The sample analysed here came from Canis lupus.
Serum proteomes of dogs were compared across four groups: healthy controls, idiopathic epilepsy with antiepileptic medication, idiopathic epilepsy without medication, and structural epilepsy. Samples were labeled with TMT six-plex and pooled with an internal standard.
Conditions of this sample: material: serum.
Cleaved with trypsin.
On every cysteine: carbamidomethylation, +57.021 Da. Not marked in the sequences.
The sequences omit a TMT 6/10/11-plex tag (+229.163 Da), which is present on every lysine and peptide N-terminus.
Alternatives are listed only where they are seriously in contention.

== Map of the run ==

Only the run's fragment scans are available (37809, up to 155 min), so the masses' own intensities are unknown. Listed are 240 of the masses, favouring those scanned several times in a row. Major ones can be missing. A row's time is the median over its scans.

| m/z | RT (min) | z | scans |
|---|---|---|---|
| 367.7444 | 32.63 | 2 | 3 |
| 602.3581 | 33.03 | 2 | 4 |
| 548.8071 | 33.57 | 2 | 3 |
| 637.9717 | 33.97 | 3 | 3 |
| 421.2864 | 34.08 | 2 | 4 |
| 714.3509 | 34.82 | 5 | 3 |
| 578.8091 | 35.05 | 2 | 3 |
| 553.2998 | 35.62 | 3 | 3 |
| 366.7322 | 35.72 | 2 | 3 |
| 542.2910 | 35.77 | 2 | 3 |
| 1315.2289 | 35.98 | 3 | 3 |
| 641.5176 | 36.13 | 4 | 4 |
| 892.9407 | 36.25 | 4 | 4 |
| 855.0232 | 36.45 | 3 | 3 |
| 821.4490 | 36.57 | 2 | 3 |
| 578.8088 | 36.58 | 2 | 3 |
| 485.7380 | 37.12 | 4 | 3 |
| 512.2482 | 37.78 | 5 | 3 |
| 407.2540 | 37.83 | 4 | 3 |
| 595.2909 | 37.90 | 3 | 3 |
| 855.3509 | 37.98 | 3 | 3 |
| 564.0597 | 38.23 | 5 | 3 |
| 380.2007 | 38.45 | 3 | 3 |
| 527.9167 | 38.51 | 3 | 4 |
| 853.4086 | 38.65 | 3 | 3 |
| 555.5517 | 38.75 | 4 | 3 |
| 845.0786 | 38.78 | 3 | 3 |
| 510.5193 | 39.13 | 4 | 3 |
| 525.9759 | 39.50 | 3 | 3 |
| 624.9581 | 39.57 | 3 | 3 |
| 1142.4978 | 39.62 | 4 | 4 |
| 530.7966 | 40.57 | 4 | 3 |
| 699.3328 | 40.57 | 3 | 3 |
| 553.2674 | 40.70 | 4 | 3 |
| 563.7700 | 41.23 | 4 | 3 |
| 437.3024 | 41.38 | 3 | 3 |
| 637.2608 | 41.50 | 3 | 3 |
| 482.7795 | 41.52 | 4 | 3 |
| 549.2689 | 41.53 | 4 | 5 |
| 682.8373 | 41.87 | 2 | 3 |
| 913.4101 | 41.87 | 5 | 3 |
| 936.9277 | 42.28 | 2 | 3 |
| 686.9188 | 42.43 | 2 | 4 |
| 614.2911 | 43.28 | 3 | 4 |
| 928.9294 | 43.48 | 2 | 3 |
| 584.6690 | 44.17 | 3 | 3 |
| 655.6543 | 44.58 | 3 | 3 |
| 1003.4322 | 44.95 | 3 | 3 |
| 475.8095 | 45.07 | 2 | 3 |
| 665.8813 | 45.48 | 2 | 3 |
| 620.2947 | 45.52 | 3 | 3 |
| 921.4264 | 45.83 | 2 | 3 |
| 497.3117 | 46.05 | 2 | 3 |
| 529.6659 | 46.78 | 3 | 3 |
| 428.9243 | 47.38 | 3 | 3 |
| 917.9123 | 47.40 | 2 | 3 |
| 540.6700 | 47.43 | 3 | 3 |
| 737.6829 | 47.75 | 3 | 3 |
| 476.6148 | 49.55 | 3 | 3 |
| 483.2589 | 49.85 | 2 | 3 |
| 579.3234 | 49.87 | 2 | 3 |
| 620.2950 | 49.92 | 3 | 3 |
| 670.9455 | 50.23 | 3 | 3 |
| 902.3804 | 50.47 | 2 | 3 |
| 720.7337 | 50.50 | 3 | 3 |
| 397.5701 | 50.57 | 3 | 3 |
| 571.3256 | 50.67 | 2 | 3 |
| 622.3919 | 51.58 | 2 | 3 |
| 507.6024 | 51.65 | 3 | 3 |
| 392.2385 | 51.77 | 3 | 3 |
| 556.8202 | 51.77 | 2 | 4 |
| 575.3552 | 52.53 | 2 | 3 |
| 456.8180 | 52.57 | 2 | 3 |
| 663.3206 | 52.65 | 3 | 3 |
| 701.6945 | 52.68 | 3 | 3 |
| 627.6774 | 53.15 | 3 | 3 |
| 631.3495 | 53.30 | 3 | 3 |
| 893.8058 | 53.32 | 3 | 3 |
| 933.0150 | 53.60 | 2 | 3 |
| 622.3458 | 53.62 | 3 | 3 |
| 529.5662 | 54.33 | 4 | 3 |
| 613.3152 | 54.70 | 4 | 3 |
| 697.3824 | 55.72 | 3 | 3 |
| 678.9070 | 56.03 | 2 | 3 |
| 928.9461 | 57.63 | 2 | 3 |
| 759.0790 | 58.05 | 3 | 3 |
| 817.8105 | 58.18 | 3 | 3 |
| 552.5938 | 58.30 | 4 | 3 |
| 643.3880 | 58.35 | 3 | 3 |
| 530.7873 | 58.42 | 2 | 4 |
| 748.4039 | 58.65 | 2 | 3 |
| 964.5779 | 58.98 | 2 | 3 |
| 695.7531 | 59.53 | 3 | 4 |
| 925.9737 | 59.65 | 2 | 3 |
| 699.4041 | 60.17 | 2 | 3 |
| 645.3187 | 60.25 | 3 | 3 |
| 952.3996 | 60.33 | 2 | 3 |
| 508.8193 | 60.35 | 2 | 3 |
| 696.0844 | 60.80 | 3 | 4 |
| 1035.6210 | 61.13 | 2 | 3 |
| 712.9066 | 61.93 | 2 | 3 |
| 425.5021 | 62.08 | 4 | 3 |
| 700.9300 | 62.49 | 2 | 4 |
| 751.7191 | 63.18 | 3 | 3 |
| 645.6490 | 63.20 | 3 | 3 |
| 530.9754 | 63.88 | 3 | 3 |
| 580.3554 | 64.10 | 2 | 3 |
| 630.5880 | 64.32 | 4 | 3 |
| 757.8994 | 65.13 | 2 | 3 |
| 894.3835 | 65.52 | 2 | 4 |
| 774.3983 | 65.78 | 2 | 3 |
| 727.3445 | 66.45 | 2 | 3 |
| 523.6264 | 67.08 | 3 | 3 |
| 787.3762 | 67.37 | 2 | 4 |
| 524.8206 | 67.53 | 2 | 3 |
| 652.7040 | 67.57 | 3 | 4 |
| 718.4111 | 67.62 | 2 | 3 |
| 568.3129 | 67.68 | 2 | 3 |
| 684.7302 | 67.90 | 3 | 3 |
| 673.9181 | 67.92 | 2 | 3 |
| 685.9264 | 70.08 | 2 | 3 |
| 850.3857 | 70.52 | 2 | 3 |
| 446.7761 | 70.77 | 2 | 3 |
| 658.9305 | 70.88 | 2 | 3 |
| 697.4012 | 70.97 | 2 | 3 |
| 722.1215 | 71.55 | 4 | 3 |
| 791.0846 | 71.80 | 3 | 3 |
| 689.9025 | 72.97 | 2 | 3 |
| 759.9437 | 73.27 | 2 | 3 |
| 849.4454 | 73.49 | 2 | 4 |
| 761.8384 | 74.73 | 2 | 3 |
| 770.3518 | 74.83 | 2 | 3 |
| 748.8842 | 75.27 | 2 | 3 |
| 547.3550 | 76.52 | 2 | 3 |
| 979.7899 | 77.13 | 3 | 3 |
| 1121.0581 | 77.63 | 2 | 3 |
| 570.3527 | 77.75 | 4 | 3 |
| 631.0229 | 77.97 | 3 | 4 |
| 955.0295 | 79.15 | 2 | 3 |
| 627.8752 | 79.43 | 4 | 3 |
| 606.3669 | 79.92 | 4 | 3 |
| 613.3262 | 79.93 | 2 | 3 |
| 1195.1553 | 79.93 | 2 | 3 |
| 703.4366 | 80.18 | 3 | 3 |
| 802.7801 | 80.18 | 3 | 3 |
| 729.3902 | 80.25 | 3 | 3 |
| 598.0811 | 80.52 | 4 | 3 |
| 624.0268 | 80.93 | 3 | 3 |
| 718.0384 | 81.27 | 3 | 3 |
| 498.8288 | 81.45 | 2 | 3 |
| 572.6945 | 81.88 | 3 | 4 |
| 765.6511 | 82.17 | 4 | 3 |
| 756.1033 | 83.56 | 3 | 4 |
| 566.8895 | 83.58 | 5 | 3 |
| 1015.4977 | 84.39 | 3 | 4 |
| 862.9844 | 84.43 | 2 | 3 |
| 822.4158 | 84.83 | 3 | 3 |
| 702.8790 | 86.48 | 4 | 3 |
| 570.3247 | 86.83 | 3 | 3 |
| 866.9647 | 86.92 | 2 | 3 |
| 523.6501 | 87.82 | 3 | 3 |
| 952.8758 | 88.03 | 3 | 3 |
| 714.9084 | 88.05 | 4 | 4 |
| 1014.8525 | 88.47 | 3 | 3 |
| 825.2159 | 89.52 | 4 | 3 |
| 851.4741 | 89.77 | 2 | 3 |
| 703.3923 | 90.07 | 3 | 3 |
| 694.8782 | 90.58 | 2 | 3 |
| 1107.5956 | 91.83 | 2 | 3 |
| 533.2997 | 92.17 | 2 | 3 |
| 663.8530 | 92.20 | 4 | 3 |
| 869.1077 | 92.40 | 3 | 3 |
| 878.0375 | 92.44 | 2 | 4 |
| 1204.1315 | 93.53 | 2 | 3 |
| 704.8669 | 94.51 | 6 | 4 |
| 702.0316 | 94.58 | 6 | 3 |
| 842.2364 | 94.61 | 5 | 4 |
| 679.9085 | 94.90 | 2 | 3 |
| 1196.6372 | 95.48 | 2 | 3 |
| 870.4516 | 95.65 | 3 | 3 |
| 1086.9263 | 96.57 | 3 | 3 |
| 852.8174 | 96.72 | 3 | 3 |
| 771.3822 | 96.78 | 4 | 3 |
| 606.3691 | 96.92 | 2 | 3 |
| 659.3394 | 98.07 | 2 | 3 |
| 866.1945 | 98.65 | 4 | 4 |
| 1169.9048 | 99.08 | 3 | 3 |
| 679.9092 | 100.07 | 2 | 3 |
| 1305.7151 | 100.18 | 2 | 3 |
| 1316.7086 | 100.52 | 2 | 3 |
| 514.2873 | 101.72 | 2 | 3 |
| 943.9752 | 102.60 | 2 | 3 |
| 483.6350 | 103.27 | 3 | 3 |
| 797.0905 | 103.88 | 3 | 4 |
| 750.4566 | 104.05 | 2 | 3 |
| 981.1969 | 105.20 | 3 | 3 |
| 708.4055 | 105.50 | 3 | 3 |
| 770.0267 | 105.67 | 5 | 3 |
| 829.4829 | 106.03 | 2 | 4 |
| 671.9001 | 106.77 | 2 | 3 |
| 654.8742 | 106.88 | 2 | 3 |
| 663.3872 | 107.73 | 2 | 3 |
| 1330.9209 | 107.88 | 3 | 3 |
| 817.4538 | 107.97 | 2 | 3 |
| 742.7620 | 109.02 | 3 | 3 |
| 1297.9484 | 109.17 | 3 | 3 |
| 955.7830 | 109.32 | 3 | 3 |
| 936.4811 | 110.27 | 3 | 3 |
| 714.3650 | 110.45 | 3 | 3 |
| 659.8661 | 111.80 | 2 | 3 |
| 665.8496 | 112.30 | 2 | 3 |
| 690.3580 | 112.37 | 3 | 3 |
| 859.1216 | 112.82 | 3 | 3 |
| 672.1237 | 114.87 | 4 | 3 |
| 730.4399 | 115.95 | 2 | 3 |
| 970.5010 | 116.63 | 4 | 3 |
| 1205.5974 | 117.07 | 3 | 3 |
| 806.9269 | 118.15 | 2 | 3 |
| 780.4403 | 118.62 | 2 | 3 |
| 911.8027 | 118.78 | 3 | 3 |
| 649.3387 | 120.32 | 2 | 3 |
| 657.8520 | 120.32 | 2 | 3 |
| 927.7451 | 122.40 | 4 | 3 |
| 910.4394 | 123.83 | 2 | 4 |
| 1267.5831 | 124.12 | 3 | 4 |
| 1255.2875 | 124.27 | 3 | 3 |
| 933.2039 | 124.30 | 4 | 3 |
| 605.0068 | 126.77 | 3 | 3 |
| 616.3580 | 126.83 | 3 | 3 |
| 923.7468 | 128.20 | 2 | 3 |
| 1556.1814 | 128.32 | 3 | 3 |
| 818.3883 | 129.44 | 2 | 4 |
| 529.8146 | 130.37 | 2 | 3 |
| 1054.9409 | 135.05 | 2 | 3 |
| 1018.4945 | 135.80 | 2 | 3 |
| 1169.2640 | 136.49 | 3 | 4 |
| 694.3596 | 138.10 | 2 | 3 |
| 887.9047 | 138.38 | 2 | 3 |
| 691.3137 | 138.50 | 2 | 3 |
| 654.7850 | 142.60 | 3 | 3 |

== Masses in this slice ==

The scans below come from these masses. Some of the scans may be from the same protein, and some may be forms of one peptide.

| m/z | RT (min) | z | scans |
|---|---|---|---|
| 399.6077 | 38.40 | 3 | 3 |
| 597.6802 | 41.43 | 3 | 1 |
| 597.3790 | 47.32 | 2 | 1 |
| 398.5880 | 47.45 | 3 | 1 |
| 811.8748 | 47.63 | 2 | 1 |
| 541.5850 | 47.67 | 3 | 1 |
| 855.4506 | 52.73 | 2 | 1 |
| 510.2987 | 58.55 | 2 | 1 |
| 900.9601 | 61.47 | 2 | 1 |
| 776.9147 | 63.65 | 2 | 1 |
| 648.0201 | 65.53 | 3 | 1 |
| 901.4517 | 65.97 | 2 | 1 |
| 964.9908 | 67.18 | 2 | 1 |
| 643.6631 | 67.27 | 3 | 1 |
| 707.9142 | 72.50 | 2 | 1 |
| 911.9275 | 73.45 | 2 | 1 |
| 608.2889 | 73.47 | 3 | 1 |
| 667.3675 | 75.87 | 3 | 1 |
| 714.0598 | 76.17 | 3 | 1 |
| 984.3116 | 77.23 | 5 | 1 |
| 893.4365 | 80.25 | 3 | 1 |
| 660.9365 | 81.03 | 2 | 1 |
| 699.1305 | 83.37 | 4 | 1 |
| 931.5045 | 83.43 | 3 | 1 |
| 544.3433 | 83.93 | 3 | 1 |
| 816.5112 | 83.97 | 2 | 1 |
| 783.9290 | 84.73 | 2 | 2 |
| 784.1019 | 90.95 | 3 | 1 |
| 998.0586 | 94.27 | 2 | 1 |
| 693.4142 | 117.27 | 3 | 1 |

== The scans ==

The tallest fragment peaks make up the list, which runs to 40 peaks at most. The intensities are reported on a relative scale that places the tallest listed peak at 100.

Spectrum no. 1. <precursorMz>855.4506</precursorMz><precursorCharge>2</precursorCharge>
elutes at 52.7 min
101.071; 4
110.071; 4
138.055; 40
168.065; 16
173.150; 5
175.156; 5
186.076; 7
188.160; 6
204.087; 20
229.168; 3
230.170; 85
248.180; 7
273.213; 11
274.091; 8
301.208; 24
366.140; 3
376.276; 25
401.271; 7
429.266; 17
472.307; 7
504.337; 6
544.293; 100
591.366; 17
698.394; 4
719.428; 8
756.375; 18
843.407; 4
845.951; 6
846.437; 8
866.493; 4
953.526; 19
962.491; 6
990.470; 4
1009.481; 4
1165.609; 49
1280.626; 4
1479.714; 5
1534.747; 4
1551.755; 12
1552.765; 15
Annotated peaks:
| m/z | ion |
|---|---|
| 101.071 | imm. Q |
| 230.170 | cleaved tag |
| 273.213 | a1+ |
| 301.208 | b1+ |
| 376.276 | y1+ |
| 401.271 | a2+ |
| 429.266 | b2+ |
| 504.337 | y2+ |
| 544.293 | b3+ |
| 591.366 | y3+ |
| 719.428 | y4+ |
| 756.375 | b5+ |
| 843.407 | b6+ |
| 845.951 | p-H2O++ |
| 846.437 | p-NH3++ |
| 866.493 | y5+ |
| 953.526 | y6+ |
| 990.470 | b7+ |
| 1165.609 | y8+ |
| 1280.626 | y9+ |
Best hit: AQDPDSFQSQK at M+1 99%
From: hydroxyisourate hydrolase (LOC489647, A0A8C0MZB2)

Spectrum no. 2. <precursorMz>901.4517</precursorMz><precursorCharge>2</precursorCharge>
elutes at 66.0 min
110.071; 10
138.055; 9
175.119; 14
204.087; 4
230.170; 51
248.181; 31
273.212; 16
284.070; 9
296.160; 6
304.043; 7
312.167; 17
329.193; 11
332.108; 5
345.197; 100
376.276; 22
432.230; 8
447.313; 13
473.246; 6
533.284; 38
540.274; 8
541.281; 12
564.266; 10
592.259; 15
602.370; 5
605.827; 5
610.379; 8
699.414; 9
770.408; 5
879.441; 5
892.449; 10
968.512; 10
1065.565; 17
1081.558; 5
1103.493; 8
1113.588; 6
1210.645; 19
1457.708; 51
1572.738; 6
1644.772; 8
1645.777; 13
Annotated peaks:
| m/z | ion |
|---|---|
| 175.119 | y1+ |
| 230.170 | cleaved tag |
| 296.160 | PPT internal |
| 312.167 | y3-NH3+ |
| 329.193 | y3+ |
| 345.197 | b1+ |
| 432.230 | b2+ |
| 473.246 | y5+ |
| 564.266 | a3+ |
| 592.259 | b3+ |
| 605.827 | y12++ |
| 699.414 | y7+ |
| 892.449 | p-H2O++ |
| 1103.493 | b8+ |
| 1113.588 | y11+ |
| 1210.645 | y12+ |
| 1457.708 | y14+ |
Best hit: N(deam)SCPPTSELLGSPGR 99%
From: Glutathione peroxidase (GPX3, A0A8C0RBQ1)

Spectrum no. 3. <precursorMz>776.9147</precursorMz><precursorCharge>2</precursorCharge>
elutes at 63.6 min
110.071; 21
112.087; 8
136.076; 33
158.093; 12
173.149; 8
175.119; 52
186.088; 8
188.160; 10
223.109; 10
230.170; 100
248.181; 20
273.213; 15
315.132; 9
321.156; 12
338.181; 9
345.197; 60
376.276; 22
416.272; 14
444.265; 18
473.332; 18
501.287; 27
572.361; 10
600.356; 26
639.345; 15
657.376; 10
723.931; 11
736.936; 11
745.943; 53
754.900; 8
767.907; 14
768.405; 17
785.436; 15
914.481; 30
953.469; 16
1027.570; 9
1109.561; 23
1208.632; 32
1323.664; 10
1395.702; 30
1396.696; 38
Annotated peaks:
| m/z | ion |
|---|---|
| 112.087 | imm. R-NH3 |
| 136.076 | imm. Y |
| 158.093 | y1-NH3+ |
| 175.119 | y1+ |
| 186.088 | GQ internal |
| 230.170 | cleaved tag |
| 315.132 | GQE internal |
| 321.156 | y2-NH3+ |
| 338.181 | y2+ |
| 345.197 | b1+ |
| 416.272 | a2+ |
| 444.265 | b2+ |
| 501.287 | b3+ |
| 572.361 | a4+ |
| 600.356 | b4+ |
| 639.345 | y5+ |
| 657.376 | b5+ |
| 767.907 | p-H2O++ |
| 768.405 | p-NH3++ |
| 785.436 | b6+ |
| 914.481 | b7+ |
| 953.469 | y8+ |
| 1027.570 | b8+ |
| 1109.561 | y10+ |
| 1208.632 | y11+ |
Best hit: DVGVGQEITSYR 99%
From: hydroxyisourate hydrolase (LOC489647, A0A8C0MZB2)

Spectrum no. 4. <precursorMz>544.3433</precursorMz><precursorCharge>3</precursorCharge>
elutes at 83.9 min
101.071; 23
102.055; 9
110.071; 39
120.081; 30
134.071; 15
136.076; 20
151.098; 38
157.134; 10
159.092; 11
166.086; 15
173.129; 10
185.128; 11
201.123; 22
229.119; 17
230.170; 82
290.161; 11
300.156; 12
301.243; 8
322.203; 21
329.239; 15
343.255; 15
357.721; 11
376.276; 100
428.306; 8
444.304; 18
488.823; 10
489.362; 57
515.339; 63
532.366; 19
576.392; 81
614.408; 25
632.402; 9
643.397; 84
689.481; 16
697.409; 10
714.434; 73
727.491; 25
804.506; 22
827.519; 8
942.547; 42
Annotated peaks:
| m/z | ion |
|---|---|
| 101.071 | imm. Q |
| 157.134 | AL-CO internal |
| 173.129 | LS-CO internal |
| 185.128 | AL internal |
| 201.123 | LS internal |
| 229.119 | LD internal |
| 230.170 | cleaved tag |
| 300.156 | ALD internal |
| 343.255 | b1+ |
| 376.276 | y1+ |
| 444.304 | b2+ |
| 489.362 | y2+ |
| 515.339 | b3+ |
| 576.392 | y3+ |
| 643.397 | b4+ |
| 689.481 | y4+ |
| 697.409 | b5-NH3+ |
| 714.434 | b5+ |
| 804.506 | y5+ |
| 827.519 | b6+ |
| 942.547 | b7+ |
Best hit: LTAQALDLSLK 99%
From: Inter-alpha-trypsin inhibitor heavy chain H3 (ITIH3, A0A8P0SJ97)

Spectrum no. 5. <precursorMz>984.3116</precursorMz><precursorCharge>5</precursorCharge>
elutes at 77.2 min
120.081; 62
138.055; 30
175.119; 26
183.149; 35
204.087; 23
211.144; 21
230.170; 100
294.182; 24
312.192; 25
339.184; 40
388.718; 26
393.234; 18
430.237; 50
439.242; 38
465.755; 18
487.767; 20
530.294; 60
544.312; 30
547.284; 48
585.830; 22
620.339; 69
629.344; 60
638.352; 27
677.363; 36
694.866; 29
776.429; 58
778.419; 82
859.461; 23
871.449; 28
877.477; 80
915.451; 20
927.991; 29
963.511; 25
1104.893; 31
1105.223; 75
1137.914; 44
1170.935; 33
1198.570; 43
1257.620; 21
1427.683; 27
Annotated peaks:
| m/z | ion |
|---|---|
| 120.081 | imm. F |
| 175.119 | y1+ |
| 183.149 | PL-CO internal |
| 211.144 | PL internal |
| 230.170 | cleaved tag |
| 294.182 | TPL-H2O internal |
| 312.192 | TPL internal |
| 339.184 | b3++ |
| 388.718 | b4++ |
| 393.234 | b1+ |
| 430.237 | b5-H2O++ |
| 439.242 | b5++ |
| 487.767 | b6++ |
| 530.294 | b2+ |
| 544.312 | b7++ |
| 547.284 | y5+ |
| 585.830 | b8-H2O++ |
| 629.344 | b9-H2O++ |
| 638.352 | b9++ |
| 677.363 | b3+ |
| 694.866 | b10-H2O++ |
| 776.429 | b4+ |
| 778.419 | y13++ |
| 859.461 | b5-H2O+ |
| 871.449 | y15++ |
| 877.477 | b5+ |
| 915.451 | y9+ |
| 927.991 | y16++ |
| 963.511 | y17++ |
| 1104.893 | y27+++ |
| 1105.223 | y27+++ M+1 |
| 1137.914 | y28+++ |
| 1170.935 | y29+++ |
| 1198.570 | y12+ |
| 1427.683 | y25++ |
Best hit: YHFVTPLTSMVVTKPEDNEDQTAIADKPGEGPVDTEAAR at M+1 95%
From: Inter-alpha-trypsin inhibitor heavy chain H3 (ITIH3, A0A8P0SJ97)

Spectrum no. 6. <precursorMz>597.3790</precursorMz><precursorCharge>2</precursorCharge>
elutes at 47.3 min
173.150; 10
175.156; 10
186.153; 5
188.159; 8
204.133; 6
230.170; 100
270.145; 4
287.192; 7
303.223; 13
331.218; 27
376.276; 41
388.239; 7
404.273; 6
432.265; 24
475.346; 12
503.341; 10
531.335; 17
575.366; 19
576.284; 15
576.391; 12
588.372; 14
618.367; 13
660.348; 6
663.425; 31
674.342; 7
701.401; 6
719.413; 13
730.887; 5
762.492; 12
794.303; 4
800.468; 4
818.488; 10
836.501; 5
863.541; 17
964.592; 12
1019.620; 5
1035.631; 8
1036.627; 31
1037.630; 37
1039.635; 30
Annotated peaks:
| m/z | ion |
|---|---|
| 230.170 | cleaved tag |
| 303.223 | a1+ |
| 331.218 | b1+ |
| 376.276 | y1+ |
| 404.273 | a2+ |
| 432.265 | b2+ |
| 475.346 | y2+ |
| 503.341 | a3+ |
| 531.335 | b3+ |
| 576.391 | y3+ |
| 588.372 | p-H2O++ |
| 618.367 | b4+ |
| 663.425 | y4+ |
| 701.401 | b5-H2O+ |
| 719.413 | b5+ |
| 762.492 | y5+ |
| 800.468 | b6-H2O+ |
| 818.488 | b6+ |
| 863.541 | y6+ |
Best hit: TTVSTVK 99%
From: Glutathione peroxidase (GPX3, A0A8C0RBQ1)

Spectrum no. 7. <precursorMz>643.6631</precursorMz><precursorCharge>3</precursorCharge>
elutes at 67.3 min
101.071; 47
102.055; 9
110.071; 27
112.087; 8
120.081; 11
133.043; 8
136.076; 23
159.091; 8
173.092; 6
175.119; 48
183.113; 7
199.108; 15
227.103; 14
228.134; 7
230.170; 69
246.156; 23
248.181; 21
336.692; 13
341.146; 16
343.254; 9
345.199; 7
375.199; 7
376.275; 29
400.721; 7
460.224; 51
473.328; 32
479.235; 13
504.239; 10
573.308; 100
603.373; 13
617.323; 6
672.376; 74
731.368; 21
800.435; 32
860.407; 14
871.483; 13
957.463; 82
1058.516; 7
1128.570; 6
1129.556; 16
Annotated peaks:
| m/z | ion |
|---|---|
| 101.071 | imm. Q |
| 102.055 | imm. E |
| 112.087 | imm. R-NH3 |
| 173.092 | AT internal |
| 175.119 | y1+ |
| 199.108 | TP internal |
| 227.103 | PE internal |
| 228.134 | VQ internal |
| 230.170 | cleaved tag |
| 246.156 | y2+ |
| 341.146 | PEN internal |
| 345.199 | b1+ |
| 375.199 | y3+ |
| 460.224 | b2+ |
| 479.235 | y8++ |
| 504.239 | y4+ |
| 573.308 | b3+ |
| 617.323 | y5+ |
| 672.376 | b4+ |
| 731.368 | y6+ |
| 800.435 | b5+ |
| 860.407 | y7+ |
| 957.463 | y8+ |
| 1058.516 | y9+ |
| 1129.556 | y10+ |
Best hit: DDLVQATPENIEEAR 99%
From: Inter-alpha-trypsin inhibitor heavy chain H3 (ITIH3, A0A8P0SJ97)

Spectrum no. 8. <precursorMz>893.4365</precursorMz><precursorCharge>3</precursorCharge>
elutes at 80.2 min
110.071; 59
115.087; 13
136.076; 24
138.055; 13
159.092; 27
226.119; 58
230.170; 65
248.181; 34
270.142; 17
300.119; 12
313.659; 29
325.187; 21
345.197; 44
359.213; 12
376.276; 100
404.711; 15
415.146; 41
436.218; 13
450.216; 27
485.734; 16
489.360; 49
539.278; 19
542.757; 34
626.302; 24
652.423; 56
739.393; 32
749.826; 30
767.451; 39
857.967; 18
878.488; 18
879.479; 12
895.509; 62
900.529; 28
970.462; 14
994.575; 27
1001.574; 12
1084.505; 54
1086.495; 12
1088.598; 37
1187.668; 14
Annotated peaks:
| m/z | ion |
|---|---|
| 110.071 | imm. H |
| 136.076 | imm. Y |
| 159.092 | imm. W |
| 230.170 | cleaved tag |
| 270.142 | b3++ |
| 300.119 | PSD internal |
| 313.659 | b4++ |
| 345.197 | b1+ |
| 376.276 | y1+ |
| 415.146 | PSDD internal |
| 450.216 | b6++ |
| 485.734 | b7++ |
| 489.360 | y2+ |
| 539.278 | b3+ |
| 542.757 | b8++ |
| 652.423 | y3+ |
| 739.393 | b5+ |
| 749.826 | b12++ |
| 767.451 | y4+ |
| 878.488 | y5-NH3+ |
| 895.509 | y5+ |
| 970.462 | b7+ |
| 994.575 | y6+ |
| 1084.505 | b8+ |
Best hit: N(deam)GHSICANPSDDWVQDYIK 99%
From: C-C motif chemokine (CCL14, A0A8P0SMB4)

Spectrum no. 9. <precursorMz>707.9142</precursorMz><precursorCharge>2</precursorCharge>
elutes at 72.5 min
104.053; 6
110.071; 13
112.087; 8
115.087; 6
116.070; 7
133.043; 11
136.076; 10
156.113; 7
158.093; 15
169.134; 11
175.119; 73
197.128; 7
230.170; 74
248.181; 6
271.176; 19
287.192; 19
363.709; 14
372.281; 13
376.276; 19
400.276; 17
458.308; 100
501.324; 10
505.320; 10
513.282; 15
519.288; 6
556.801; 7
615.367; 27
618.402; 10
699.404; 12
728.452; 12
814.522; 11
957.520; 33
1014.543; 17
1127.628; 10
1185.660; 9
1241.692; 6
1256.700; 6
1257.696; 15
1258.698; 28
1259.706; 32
Annotated peaks:
| m/z | ion |
|---|---|
| 112.087 | imm. R-NH3 |
| 158.093 | y1-NH3+ |
| 175.119 | y1+ |
| 230.170 | cleaved tag |
| 271.176 | y2-NH3+ |
| 287.192 | b1+ |
| 372.281 | a2+ |
| 400.276 | b2+ |
| 458.308 | y4+ |
| 501.324 | b3+ |
| 615.367 | b4+ |
| 699.404 | p-NH3++ |
| 728.452 | b5+ |
| 957.520 | b7+ |
| 1014.543 | b8+ |
| 1127.628 | b9+ |
Best hit: GLTNINDGLLR 99%
From: Inter-alpha-trypsin inhibitor heavy chain H3 (ITIH3, A0A8P0SJ97)

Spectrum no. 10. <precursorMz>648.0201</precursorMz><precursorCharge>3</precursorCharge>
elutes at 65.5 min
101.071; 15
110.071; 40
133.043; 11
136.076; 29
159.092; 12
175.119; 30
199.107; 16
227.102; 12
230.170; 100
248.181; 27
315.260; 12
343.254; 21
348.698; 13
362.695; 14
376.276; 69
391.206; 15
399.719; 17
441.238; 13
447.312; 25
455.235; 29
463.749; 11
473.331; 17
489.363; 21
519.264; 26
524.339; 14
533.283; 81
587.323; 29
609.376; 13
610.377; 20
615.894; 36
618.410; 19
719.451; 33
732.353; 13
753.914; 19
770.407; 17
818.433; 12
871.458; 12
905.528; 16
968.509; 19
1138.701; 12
Annotated peaks:
| m/z | ion |
|---|---|
| 101.071 | imm. Q |
| 110.071 | imm. H |
| 159.092 | imm. W |
| 230.170 | cleaved tag |
| 315.260 | a1+ |
| 343.254 | b1+ |
| 362.695 | b4++ |
| 376.276 | y1+ |
| 391.206 | b5++ |
| 455.235 | b6++ |
| 489.363 | y2+ |
| 519.264 | b7++ |
| 587.323 | b3+ |
| 719.451 | y4+ |
| 905.528 | y5+ |
Best hit: LEDHGQQWTELK 99%
From: hydroxyisourate hydrolase (LOC489647, A0A8C0MZB2)

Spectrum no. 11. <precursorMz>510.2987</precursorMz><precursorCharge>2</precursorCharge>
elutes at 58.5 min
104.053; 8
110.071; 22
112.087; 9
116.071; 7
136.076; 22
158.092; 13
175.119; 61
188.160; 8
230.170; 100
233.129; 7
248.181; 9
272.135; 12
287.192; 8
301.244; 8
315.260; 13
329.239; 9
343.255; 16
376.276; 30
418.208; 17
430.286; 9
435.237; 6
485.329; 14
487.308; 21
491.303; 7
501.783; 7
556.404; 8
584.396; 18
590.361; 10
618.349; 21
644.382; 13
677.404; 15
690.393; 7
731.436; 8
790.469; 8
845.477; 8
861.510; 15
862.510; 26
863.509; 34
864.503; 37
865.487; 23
Annotated peaks:
| m/z | ion |
|---|---|
| 104.053 | imm. M |
| 112.087 | imm. R-NH3 |
| 158.092 | y1-NH3+ |
| 175.119 | y1+ |
| 230.170 | cleaved tag |
| 272.135 | y2-NH3+ |
| 287.192 | b1+ |
| 487.308 | b3+ |
| 501.783 | p-NH3++ |
| 618.349 | b4+ |
| 731.436 | b5+ |
| 845.477 | b6+ |
Best hit: GISMLNR 99%
From: Inter-alpha-trypsin inhibitor heavy chain H3 (ITIH3, A0A8P0SJ97)

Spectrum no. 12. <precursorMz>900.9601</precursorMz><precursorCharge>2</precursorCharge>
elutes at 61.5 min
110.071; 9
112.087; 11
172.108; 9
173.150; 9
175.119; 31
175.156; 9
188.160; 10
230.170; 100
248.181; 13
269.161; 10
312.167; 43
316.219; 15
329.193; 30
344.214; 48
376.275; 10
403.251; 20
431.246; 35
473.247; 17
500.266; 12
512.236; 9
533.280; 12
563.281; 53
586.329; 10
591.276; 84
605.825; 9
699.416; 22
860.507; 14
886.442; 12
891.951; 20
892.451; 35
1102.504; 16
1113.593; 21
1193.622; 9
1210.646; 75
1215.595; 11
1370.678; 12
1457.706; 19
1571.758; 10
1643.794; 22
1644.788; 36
Compared with scan 2, the neutral mass is about 0.98 Da lighter. Recurring here: that scan's y1+, y3+, y5+, y7+, y11+, y12+, y12++ and y14+. Shifted by that mass: scan 2's b1+ to 344.214, b2+ to 431.246, b3+ to 591.276, b8+ to 1102.504.
Annotated peaks:
| m/z | ion |
|---|---|
| 112.087 | imm. R-NH3 |
| 175.119 | y1+ |
| 230.170 | cleaved tag |
| 312.167 | y3-NH3+ |
| 316.219 | a1+ |
| 329.193 | y3+ |
| 344.214 | b1+ |
| 403.251 | a2+ |
| 431.246 | b2+ |
| 473.247 | y5+ |
| 512.236 | PPTSE internal |
| 563.281 | a3+ |
| 586.329 | y6+ |
| 591.276 | b3+ |
| 605.825 | y12++ |
| 699.416 | y7+ |
| 891.951 | p-H2O++ |
| 892.451 | p-NH3++ |
| 1102.504 | b8+ |
| 1113.593 | y11+ |
| 1193.622 | y12-NH3+ |
| 1210.646 | y12+ |
| 1215.595 | b9+ |
| 1370.678 | y13+ |
| 1457.706 | y14+ |
Best hit: NSCPPTSELLGSPGR 99%
From: Glutathione peroxidase (GPX3, A0A8C0RBQ1)

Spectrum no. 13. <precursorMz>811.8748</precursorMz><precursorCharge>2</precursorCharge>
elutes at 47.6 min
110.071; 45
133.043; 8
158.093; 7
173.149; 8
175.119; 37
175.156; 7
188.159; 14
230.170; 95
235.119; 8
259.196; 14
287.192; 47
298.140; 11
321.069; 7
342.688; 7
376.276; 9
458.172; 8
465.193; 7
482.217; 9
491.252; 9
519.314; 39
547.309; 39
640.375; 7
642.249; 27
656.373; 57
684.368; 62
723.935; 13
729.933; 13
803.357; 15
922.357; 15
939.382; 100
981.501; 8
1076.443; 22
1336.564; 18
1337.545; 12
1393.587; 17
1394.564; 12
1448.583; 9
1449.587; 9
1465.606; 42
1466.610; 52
Annotated peaks:
| m/z | ion |
|---|---|
| 110.071 | imm. H |
| 133.043 | imm. C(cam) |
| 158.093 | y1-NH3+ |
| 175.119 | y1+ |
| 230.170 | cleaved tag |
| 235.119 | HP internal |
| 259.196 | a1+ |
| 287.192 | b1+ |
| 298.140 | PAE internal |
| 321.069 | CC internal |
| 458.172 | PAEC internal |
| 465.193 | y3-NH3+ |
| 482.217 | y3+ |
| 491.252 | b7++ |
| 519.314 | a3+ |
| 547.309 | b3+ |
| 642.249 | y4+ |
| 656.373 | a4+ |
| 684.368 | b4+ |
| 803.357 | p-NH3++ |
| 922.357 | y7-NH3+ |
| 939.382 | y7+ |
| 981.501 | b7+ |
| 1076.443 | y8+ |
| 1336.564 | y10+ |
Best hit: GPYHPAECCFR 99%
From: C-C motif chemokine (CCL14, A0A8P0SMB4)

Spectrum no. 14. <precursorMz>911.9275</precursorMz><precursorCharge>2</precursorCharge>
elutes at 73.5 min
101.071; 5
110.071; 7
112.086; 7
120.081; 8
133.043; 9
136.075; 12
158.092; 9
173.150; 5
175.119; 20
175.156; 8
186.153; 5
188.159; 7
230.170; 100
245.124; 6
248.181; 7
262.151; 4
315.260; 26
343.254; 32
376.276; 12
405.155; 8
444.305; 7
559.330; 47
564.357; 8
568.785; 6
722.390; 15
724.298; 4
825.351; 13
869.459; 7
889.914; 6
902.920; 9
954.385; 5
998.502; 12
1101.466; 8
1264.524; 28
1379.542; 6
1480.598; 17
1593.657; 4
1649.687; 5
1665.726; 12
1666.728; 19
Annotated peaks:
| m/z | ion |
|---|---|
| 101.071 | imm. Q |
| 112.086 | imm. R-NH3 |
| 120.081 | imm. F |
| 133.043 | imm. C(cam) |
| 136.075 | imm. Y |
| 158.092 | y1-NH3+ |
| 175.119 | y1+ |
| 230.170 | cleaved tag |
| 245.124 | y2-NH3+ |
| 262.151 | y2+ |
| 315.260 | a1+ |
| 343.254 | b1+ |
| 405.155 | y3-NH3+ |
| 444.305 | b2+ |
| 559.330 | b3+ |
| 722.390 | b4+ |
| 724.298 | y6+ |
| 825.351 | y7+ |
| 869.459 | b5+ |
| 902.920 | p-H2O++ |
| 954.385 | y8+ |
| 998.502 | b6+ |
| 1101.466 | y9+ |
| 1264.524 | y10+ |
| 1379.542 | y11+ |
| 1480.598 | y12+ |
Best hit: ITDYFETSSQCSR 99%
From: C-C motif chemokine (CCL14, A0A8P0SMB4)

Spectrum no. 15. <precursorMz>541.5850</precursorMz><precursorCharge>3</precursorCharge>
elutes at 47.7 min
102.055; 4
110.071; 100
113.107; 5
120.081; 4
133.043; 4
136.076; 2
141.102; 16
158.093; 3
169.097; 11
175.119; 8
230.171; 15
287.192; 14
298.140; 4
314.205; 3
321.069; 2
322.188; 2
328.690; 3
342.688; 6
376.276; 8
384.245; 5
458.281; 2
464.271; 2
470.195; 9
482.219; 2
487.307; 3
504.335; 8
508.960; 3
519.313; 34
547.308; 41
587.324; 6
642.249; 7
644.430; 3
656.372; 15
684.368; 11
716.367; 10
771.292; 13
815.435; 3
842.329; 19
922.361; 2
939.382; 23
The same neutral mass as scan 13, at another charge and at about the same time. Shared peaks include that scan's b1+, b3+, b4+, y1+, y3+, y4+ and y7+.
Annotated peaks:
| m/z | ion |
|---|---|
| 102.055 | imm. E |
| 110.071 | imm. H |
| 120.081 | imm. F |
| 133.043 | imm. C(cam) |
| 136.076 | imm. Y |
| 141.102 | PA-CO internal |
| 158.093 | y1-NH3+ |
| 169.097 | PA internal |
| 175.119 | y1+ |
| 230.171 | cleaved tag |
| 287.192 | b1+ |
| 298.140 | PAE internal |
| 321.069 | CC internal |
| 322.188 | y2+ |
| 342.688 | b4++ |
| 384.245 | b2+ |
| 470.195 | y7++ |
| 482.219 | y3+ |
| 519.313 | a3+ |
| 547.308 | b3+ |
| 642.249 | y4+ |
| 656.372 | a4+ |
| 684.368 | b4+ |
| 771.292 | y5+ |
| 842.329 | y6+ |
| 922.361 | y7-NH3+ |
| 939.382 | y7+ |
Best hit: GPYHPAECCFR 99%
From: C-C motif chemokine (CCL14, A0A8P0SMB4)

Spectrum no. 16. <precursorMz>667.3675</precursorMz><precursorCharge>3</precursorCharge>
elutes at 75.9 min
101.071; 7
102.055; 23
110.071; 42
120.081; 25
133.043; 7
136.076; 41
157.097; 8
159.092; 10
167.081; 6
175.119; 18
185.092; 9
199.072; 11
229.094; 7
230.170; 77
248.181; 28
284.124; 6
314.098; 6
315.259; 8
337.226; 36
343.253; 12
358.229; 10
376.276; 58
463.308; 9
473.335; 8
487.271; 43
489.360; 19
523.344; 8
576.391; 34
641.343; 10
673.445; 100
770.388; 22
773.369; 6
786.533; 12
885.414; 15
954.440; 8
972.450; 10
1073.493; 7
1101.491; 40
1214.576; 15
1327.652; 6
Annotated peaks:
| m/z | ion |
|---|---|
| 101.071 | imm. Q |
| 102.055 | imm. E |
| 157.097 | PS-CO internal |
| 167.081 | PS-H2O internal |
| 185.092 | PS internal |
| 230.170 | cleaved tag |
| 284.124 | EPG internal |
| 337.226 | y4++ |
| 358.229 | b1+ |
| 376.276 | y1+ |
| 487.271 | b2+ |
| 489.360 | y2+ |
| 576.391 | y3+ |
| 641.343 | b4+ |
| 673.445 | y4+ |
| 770.388 | b5+ |
| 786.533 | y5+ |
| 885.414 | b6+ |
| 954.440 | b7-H2O+ |
| 972.450 | b7+ |
| 1073.493 | a8+ |
| 1101.491 | b8+ |
| 1214.576 | b9+ |
| 1327.652 | b10+ |
Best hit: QEPGEN(deam)SEILPSLK 99%
From: Glutathione peroxidase (GPX3, A0A8C0RBQ1)

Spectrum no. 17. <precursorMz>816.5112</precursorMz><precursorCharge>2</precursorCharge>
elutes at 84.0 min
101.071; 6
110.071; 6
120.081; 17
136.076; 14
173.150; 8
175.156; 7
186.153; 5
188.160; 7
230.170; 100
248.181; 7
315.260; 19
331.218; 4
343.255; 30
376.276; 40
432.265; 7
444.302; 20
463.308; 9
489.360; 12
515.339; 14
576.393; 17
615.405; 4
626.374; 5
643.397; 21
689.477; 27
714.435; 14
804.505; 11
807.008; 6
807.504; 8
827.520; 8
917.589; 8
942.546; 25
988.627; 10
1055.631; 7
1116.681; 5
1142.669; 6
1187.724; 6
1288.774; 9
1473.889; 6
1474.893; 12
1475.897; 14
Annotated peaks:
| m/z | ion |
|---|---|
| 101.071 | imm. Q |
| 230.170 | cleaved tag |
| 315.260 | a1+ |
| 343.255 | b1+ |
| 376.276 | y1+ |
| 444.302 | b2+ |
| 489.360 | y2+ |
| 515.339 | b3+ |
| 576.393 | y3+ |
| 615.405 | a4+ |
| 626.374 | b4-NH3+ |
| 643.397 | b4+ |
| 689.477 | y4+ |
| 714.435 | b5+ |
| 804.505 | y5+ |
| 807.008 | p-H2O++ |
| 807.504 | p-NH3++ |
| 827.520 | b6+ |
| 917.589 | y6+ |
| 942.546 | b7+ |
| 988.627 | y7+ |
| 1055.631 | b8+ |
| 1116.681 | y8+ |
| 1142.669 | b9+ |
| 1187.724 | y9+ |
| 1288.774 | y10+ |
Best hit: LTAQALDLSLK at M+1 99%
From: Inter-alpha-trypsin inhibitor heavy chain H3 (ITIH3, A0A8P0SJ97)

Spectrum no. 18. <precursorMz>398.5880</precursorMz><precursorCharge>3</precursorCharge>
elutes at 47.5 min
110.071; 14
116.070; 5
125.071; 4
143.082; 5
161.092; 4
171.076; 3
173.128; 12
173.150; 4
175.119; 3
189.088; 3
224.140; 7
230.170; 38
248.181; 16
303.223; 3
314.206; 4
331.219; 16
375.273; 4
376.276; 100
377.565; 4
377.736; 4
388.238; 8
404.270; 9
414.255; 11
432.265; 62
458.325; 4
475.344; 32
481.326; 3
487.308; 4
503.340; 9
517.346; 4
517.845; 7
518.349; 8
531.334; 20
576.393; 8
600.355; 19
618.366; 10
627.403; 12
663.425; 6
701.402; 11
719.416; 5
Same neutral mass as scan 6, at another charge and at about the same time. The peaks in common include that scan's b2+, b3+, b4+, b5+, y1+, y2+, y3+ and y4+.
Annotated peaks:
| m/z | ion |
|---|---|
| 161.092 | ST-CO internal |
| 171.076 | ST-H2O internal |
| 189.088 | ST internal |
| 230.170 | cleaved tag |
| 303.223 | a1+ |
| 331.219 | b1+ |
| 376.276 | y1+ |
| 404.270 | a2+ |
| 414.255 | b2-H2O+ |
| 432.265 | b2+ |
| 475.344 | y2+ |
| 503.340 | a3+ |
| 531.334 | b3+ |
| 576.393 | y3+ |
| 600.355 | b4-H2O+ |
| 618.366 | b4+ |
| 663.425 | y4+ |
| 701.402 | b5-H2O+ |
| 719.416 | b5+ |
Best hit: TTVSTVK 99%
From: Glutathione peroxidase (GPX3, A0A8C0RBQ1)

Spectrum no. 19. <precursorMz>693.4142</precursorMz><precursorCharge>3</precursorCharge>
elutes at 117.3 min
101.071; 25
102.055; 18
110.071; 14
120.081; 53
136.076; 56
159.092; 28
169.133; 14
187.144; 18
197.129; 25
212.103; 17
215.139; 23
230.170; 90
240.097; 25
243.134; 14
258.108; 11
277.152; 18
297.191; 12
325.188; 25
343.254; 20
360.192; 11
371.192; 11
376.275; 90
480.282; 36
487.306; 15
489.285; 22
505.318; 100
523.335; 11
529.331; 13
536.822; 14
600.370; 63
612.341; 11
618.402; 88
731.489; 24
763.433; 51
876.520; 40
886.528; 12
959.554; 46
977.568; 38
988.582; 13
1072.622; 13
Annotated peaks:
| m/z | ion |
|---|---|
| 101.071 | imm. Q |
| 102.055 | imm. E |
| 136.076 | imm. Y |
| 159.092 | imm. W |
| 187.144 | LT-CO internal |
| 197.129 | LT-H2O internal |
| 215.139 | LT internal |
| 230.170 | cleaved tag |
| 240.097 | EQ-H2O internal |
| 243.134 | IE internal |
| 258.108 | EQ internal |
| 277.152 | YL internal |
| 343.254 | b1+ |
| 371.192 | IEQ internal |
| 376.275 | y1+ |
| 487.306 | y2-H2O+ |
| 505.318 | y2+ |
| 529.331 | b2+ |
| 600.370 | b3+ |
| 618.402 | y3+ |
| 731.489 | y4+ |
| 763.433 | b4+ |
| 876.520 | b5+ |
| 959.554 | b6-H2O+ |
| 977.568 | b6+ |
| 988.582 | y6+ |
Best hit: LWAYLTIEQLLEK 99%
From: Inter-alpha-trypsin inhibitor heavy chain H3 (ITIH3, A0A8P0SJ97)

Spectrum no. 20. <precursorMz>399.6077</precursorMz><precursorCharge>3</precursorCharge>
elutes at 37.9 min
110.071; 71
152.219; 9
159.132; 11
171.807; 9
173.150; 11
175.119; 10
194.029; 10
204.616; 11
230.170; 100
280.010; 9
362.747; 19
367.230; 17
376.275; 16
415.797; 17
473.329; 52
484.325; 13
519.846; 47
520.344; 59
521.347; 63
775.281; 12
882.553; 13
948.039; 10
Annotated peaks: no assignments
Best hit: no reliable match

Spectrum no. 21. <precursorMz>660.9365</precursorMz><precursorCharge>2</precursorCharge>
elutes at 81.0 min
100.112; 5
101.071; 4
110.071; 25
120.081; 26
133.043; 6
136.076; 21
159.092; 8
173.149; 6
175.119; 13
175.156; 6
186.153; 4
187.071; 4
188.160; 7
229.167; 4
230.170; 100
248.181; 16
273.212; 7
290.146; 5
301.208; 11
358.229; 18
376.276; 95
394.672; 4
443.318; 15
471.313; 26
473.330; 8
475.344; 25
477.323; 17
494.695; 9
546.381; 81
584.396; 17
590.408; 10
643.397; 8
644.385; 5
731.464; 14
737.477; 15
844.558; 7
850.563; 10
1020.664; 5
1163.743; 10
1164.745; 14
Annotated peaks:
| m/z | ion |
|---|---|
| 120.081 | imm. F |
| 230.170 | cleaved tag |
| 273.212 | a1+ |
| 301.208 | b1+ |
| 358.229 | b2+ |
| 376.276 | y1+ |
| 443.318 | a3+ |
| 471.313 | b3+ |
| 477.323 | y2+ |
| 584.396 | b4+ |
| 590.408 | y3+ |
| 731.464 | b5+ |
| 737.477 | y4+ |
| 850.563 | y5+ |
| 1020.664 | y7+ |
Best hit: AGIIFITK 99%
From: C-C motif chemokine (CCL14, A0A8P0SMB4)

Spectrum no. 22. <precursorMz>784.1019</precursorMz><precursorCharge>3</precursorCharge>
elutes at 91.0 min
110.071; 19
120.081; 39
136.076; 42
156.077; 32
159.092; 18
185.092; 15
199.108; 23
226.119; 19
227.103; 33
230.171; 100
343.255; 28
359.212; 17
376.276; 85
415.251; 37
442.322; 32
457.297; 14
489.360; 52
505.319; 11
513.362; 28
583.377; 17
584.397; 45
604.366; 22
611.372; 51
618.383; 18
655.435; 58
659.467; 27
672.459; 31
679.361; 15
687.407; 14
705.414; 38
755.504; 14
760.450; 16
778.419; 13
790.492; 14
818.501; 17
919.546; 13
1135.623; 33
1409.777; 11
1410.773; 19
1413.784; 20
Annotated peaks:
| m/z | ion |
|---|---|
| 120.081 | imm. F |
| 230.171 | cleaved tag |
| 376.276 | y1+ |
| 457.297 | b3+ |
| 489.360 | y2+ |
| 604.366 | b4+ |
| 659.467 | y4+ |
| 687.407 | b5-H2O+ |
| 705.414 | b5+ |
| 818.501 | b6+ |
| 919.546 | b7+ |
| 1135.623 | b9+ |
Best hit: GGLFTITTDPETNDGLLK 99%
From: hydroxyisourate hydrolase (LOC489647, A0A8C0MZB2)

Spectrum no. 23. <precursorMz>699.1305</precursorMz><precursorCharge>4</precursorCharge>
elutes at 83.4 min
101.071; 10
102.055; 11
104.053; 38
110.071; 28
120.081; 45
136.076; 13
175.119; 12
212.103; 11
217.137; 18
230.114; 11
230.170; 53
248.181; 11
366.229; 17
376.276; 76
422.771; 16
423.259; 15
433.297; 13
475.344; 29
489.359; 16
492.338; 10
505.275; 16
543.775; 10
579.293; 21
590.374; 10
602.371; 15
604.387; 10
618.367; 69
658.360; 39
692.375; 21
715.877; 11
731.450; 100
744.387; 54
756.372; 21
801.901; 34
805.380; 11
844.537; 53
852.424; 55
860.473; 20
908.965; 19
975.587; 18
Annotated peaks:
| m/z | ion |
|---|---|
| 102.055 | imm. E |
| 104.053 | imm. M |
| 230.170 | cleaved tag |
| 376.276 | y1+ |
| 423.259 | y5++ |
| 590.374 | a4+ |
| 602.371 | y3+ |
| 618.367 | b4+ |
| 658.360 | y10++ |
| 715.877 | y11++ |
| 731.450 | b5+ |
| 744.387 | y12++ |
| 801.901 | y13++ |
| 844.537 | b6+ |
| 852.424 | y14++ |
| 908.965 | y15++ |
Best hit: STSIIIMLTDGDANVGESRPEK at M+2 99%
From: Inter-alpha-trypsin inhibitor heavy chain H3 (ITIH3, A0A8P0SJ97)

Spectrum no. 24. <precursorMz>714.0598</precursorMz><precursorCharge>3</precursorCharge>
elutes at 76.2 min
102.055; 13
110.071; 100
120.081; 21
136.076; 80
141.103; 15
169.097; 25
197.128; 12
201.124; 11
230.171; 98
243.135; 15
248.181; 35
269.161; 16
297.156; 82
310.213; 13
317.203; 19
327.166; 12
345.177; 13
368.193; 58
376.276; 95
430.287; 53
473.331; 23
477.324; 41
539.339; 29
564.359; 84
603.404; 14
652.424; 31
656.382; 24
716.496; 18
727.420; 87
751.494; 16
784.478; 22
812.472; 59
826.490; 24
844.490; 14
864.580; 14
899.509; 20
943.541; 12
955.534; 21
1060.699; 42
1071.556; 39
Annotated peaks:
| m/z | ion |
|---|---|
| 102.055 | imm. E |
| 136.076 | imm. Y |
| 230.171 | cleaved tag |
| 243.135 | IE internal |
| 317.203 | b1+ |
| 376.276 | y1+ |
| 430.287 | b2+ |
| 477.324 | y2+ |
| 564.359 | y3+ |
| 656.382 | b4+ |
| 727.420 | y4+ |
| 784.478 | a6+ |
| 812.472 | b6+ |
| 826.490 | y5+ |
| 899.509 | b7+ |
| 955.534 | y6+ |
| 1071.556 | b9+ |
Best hit: SLPEGVSN(deam)GIEVYSTK at M+1 90%
From: Inter-alpha-trypsin inhibitor heavy chain H3 (ITIH3, A0A8P0SJ97)

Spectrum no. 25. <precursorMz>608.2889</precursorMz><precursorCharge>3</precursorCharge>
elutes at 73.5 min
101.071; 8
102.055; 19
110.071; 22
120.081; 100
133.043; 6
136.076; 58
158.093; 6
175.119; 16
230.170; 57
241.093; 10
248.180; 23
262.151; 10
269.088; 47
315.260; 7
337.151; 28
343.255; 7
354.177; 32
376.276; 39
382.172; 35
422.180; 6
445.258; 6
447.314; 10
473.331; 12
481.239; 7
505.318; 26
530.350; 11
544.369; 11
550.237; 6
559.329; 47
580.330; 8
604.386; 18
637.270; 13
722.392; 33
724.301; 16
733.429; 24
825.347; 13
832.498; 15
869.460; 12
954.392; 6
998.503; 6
Same neutral mass as scan 14, at another charge and at about the same time. Recurring here: scan 14's b4+, b5+, b6+, y1+, y2+, y6+, y7+ and y8+.
Annotated peaks:
| m/z | ion |
|---|---|
| 101.071 | imm. Q |
| 102.055 | imm. E |
| 120.081 | imm. F |
| 133.043 | imm. C(cam) |
| 136.076 | imm. Y |
| 158.093 | y1-NH3+ |
| 175.119 | y1+ |
| 230.170 | cleaved tag |
| 262.151 | y2+ |
| 315.260 | a1+ |
| 343.255 | b1+ |
| 422.180 | y3+ |
| 550.237 | y4+ |
| 559.329 | b3+ |
| 637.270 | y5+ |
| 722.392 | b4+ |
| 724.301 | y6+ |
| 825.347 | y7+ |
| 869.460 | b5+ |
| 954.392 | y8+ |
| 998.503 | b6+ |
Best hit: ITDYFETSSQCSR 99%
From: C-C motif chemokine (CCL14, A0A8P0SMB4)

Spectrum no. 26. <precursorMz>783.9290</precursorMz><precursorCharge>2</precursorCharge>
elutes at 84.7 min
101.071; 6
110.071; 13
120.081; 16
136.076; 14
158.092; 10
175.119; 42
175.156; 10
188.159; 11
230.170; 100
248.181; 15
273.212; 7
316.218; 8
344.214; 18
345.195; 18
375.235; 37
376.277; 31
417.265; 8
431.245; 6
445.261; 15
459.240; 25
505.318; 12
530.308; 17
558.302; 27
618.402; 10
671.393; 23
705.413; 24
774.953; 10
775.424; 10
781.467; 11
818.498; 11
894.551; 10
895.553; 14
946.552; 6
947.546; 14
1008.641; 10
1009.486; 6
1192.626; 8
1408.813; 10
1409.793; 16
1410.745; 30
Annotated peaks:
| m/z | ion |
|---|---|
| 136.076 | imm. Y |
| 158.092 | y1-NH3+ |
| 175.119 | y1+ |
| 230.170 | cleaved tag |
| 316.218 | a1+ |
| 344.214 | b1+ |
| 375.235 | y3+ |
| 417.265 | a2+ |
| 445.261 | b2+ |
| 1192.626 | b8+ |
Best hit: NTLYLPM(ox)NSLR 40%
From: Ig-like domain-containing protein (A0A8C0SAB2), if the peptide is right

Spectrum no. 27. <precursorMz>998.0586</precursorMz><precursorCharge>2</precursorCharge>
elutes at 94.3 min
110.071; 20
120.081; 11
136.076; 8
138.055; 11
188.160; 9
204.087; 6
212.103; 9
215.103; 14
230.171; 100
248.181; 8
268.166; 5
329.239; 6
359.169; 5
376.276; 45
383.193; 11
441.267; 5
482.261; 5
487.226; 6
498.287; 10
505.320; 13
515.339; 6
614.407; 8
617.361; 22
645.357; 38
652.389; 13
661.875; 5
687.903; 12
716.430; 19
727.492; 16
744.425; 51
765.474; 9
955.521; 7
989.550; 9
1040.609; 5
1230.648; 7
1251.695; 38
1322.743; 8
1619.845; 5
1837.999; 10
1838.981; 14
Annotated peaks:
| m/z | ion |
|---|---|
| 120.081 | imm. F |
| 212.103 | PN internal |
| 230.171 | cleaved tag |
| 359.169 | PNF internal |
| 376.276 | y1+ |
| 441.267 | b3+ |
| 498.287 | b4+ |
| 505.320 | y2+ |
| 617.361 | a5+ |
| 645.357 | b5+ |
| 652.389 | y3+ |
| 716.430 | a6+ |
| 744.425 | b6+ |
| 765.474 | y4+ |
| 955.521 | b8+ |
| 989.550 | p-NH3++ |
| 1040.609 | y6+ |
| 1230.648 | b10+ |
| 1251.695 | y8+ |
| 1619.845 | b13+ |
Best hit: PGGGFVPNFQLFEK 99%
From: Glutathione peroxidase (GPX3, A0A8C0RBQ1)

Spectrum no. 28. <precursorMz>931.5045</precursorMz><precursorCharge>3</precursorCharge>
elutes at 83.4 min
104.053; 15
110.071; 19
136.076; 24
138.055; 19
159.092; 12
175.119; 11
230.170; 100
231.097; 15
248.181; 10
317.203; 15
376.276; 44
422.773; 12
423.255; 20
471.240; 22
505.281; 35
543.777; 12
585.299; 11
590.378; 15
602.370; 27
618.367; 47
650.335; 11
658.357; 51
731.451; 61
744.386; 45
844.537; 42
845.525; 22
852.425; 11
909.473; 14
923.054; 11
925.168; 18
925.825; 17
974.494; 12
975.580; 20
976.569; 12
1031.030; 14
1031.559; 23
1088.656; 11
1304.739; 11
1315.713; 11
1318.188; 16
Annotated peaks:
| m/z | ion |
|---|---|
| 104.053 | imm. M |
| 230.170 | cleaved tag |
| 317.203 | b1+ |
| 376.276 | y1+ |
| 423.255 | y5++ |
| 505.281 | b3+ |
| 602.370 | y3+ |
| 618.367 | b4+ |
| 658.357 | y10++ |
| 731.451 | b5+ |
| 744.386 | y12++ |
| 844.537 | b6+ |
| 852.425 | y14++ |
| 925.168 | p-H2O+++ |
| 974.494 | y16++ |
| 975.580 | b7+ |
| 1031.030 | y17++ |
| 1031.559 | y7+ |
| 1088.656 | b8+ |
| 1304.739 | b10+ |
| 1315.713 | y10+ |
Best hit: STSIIIMLTDGDANVGESRPEK at M+1 99%
From: Inter-alpha-trypsin inhibitor heavy chain H3 (ITIH3, A0A8P0SJ97)

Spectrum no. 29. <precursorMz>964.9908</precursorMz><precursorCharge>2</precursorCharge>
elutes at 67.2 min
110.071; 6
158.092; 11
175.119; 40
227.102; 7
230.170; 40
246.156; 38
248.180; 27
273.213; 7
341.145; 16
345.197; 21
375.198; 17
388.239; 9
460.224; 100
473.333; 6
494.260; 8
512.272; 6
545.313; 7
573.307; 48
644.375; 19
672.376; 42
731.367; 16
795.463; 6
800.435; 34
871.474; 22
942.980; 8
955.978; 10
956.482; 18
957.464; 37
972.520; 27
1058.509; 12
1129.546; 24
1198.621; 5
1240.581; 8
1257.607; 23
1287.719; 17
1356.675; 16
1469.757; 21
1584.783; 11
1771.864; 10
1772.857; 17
Same neutral mass as scan 7, at another charge and at about the same time. Shared peaks include scan 7's b5+, y1+, y2+, y3+, y6+, y8+, y9+ and y10+.
Annotated peaks:
| m/z | ion |
|---|---|
| 158.092 | y1-NH3+ |
| 175.119 | y1+ |
| 227.102 | PE internal |
| 230.170 | cleaved tag |
| 246.156 | y2+ |
| 341.145 | PEN internal |
| 345.197 | b1+ |
| 375.198 | y3+ |
| 460.224 | b2+ |
| 545.313 | a3+ |
| 573.307 | b3+ |
| 672.376 | b4+ |
| 731.367 | y6+ |
| 800.435 | b5+ |
| 871.474 | b6+ |
| 955.978 | p-H2O++ |
| 956.482 | p-NH3++ |
| 957.464 | y8+ |
| 972.520 | b7+ |
| 1058.509 | y9+ |
| 1129.546 | y10+ |
| 1198.621 | b9+ |
| 1240.581 | y11-NH3+ |
| 1257.607 | y11+ |
| 1356.675 | y12+ |
| 1469.757 | y13+ |
| 1584.783 | y14+ |
Best hit: DDLVQATPENIEEAR 99%
From: Inter-alpha-trypsin inhibitor heavy chain H3 (ITIH3, A0A8P0SJ97)

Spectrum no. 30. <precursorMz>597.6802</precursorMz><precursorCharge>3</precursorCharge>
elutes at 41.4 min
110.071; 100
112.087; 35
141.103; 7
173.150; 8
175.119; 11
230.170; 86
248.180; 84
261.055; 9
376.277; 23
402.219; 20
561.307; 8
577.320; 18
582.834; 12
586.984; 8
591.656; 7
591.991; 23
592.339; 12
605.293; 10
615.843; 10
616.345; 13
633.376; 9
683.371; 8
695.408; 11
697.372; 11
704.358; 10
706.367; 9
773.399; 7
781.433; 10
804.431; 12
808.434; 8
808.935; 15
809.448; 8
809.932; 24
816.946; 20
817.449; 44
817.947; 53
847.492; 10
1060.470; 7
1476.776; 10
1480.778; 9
Annotated peaks:
| m/z | ion |
|---|---|
| 230.170 | cleaved tag |
| 376.277 | y1+ |
| 402.219 | b2+ |
| 616.345 | y3-NH3+ |
| 633.376 | y3+ |
| 695.408 | y8++ |
Best hit: GDVNGEKEQK 40%
From: Glutathione peroxidase (GPX3, A0A8C0RBQ1), if the peptide is right

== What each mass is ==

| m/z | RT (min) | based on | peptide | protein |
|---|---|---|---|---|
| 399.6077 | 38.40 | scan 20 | unknown | - |
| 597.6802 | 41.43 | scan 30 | GDVNGEKEQK (only a guess) | GPX3, if the peptide is right |
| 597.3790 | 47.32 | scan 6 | TTVSTVK | GPX3 |
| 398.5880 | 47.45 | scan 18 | TTVSTVK | GPX3 |
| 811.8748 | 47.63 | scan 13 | GPYHPAECCFR | CCL14 |
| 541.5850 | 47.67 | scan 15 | GPYHPAECCFR | CCL14 |
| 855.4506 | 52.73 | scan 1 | AQDPDSFQSQK at M+1 | hydroxyisourate hydrolase (A0A8C0MZB2) |
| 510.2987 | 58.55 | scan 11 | GISMLNR | ITIH3 |
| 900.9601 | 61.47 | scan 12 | NSCPPTSELLGSPGR | GPX3 |
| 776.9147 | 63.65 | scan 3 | DVGVGQEITSYR | hydroxyisourate hydrolase (A0A8C0MZB2) |
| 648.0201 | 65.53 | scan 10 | LEDHGQQWTELK | hydroxyisourate hydrolase (A0A8C0MZB2) |
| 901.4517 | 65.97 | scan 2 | N(deam)SCPPTSELLGSPGR | GPX3 |
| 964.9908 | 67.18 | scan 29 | DDLVQATPENIEEAR | ITIH3 |
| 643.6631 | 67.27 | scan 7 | DDLVQATPENIEEAR | ITIH3 |
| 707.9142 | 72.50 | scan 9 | GLTNINDGLLR | ITIH3 |
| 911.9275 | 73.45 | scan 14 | ITDYFETSSQCSR | CCL14 |
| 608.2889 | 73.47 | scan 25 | ITDYFETSSQCSR | CCL14 |
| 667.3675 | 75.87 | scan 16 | QEPGEN(deam)SEILPSLK | GPX3 |
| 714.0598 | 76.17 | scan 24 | SLPEGVSN(deam)GIEVYSTK at M+1 | ITIH3 |
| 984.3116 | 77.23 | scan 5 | YHFVTPLTSMVVTKPEDNEDQTAIADKPGEGPVDTEAAR at M+1 | ITIH3 |
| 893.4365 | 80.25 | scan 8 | N(deam)GHSICANPSDDWVQDYIK | CCL14 |
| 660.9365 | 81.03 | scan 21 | AGIIFITK | CCL14 |
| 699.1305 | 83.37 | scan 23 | STSIIIMLTDGDANVGESRPEK at M+2 | ITIH3 |
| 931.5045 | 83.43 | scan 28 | STSIIIMLTDGDANVGESRPEK at M+1 | ITIH3 |
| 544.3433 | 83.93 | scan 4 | LTAQALDLSLK | ITIH3 |
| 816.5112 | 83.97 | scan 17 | LTAQALDLSLK at M+1 | ITIH3 |
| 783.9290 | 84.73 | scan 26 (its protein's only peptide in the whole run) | NTLYLPM(ox)NSLR (only a guess) | Ig-like domain-containing protein (A0A8C0SAB2), if the peptide is right (rests on one peptide) |
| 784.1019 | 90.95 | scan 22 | GGLFTITTDPETNDGLLK | hydroxyisourate hydrolase (A0A8C0MZB2) |
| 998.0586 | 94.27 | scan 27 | PGGGFVPNFQLFEK | GPX3 |
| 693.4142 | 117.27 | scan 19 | LWAYLTIEQLLEK | ITIH3 |

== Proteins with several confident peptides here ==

- Scans 1, 3, 10 and 22: 4 peptides of hydroxyisourate hydrolase (LOC489647, A0A8C0MZB2). These scans cover residues 403-420, 480-502 and 622-633 of its 770 residues.
- Scans 2, 6, 12, 16, 18 and 27: 4 peptides of Glutathione peroxidase (GPX3, A0A8C0RBQ1). These scans cover residues 106-119, 123-136, 153-167 and 201-207 of its 225 residues. Scan 30 may belong here too.
- Scans 4, 5, 7, 9, 11, 17, 19, 23, 24, 28 and 29: 8 peptides of Inter-alpha-trypsin inhibitor heavy chain H3 (ITIH3, A0A8P0SJ97). These scans cover residues 34-49, 334-348, 358-375, 386-407, 557-569 and 581-630 of its 891 residues.
- Scans 8, 13, 14, 15, 21 and 25: 4 peptides of C-C motif chemokine (CCL14, A0A8P0SMB4). These scans cover residues 68-78 and 89-128 of its 134 residues.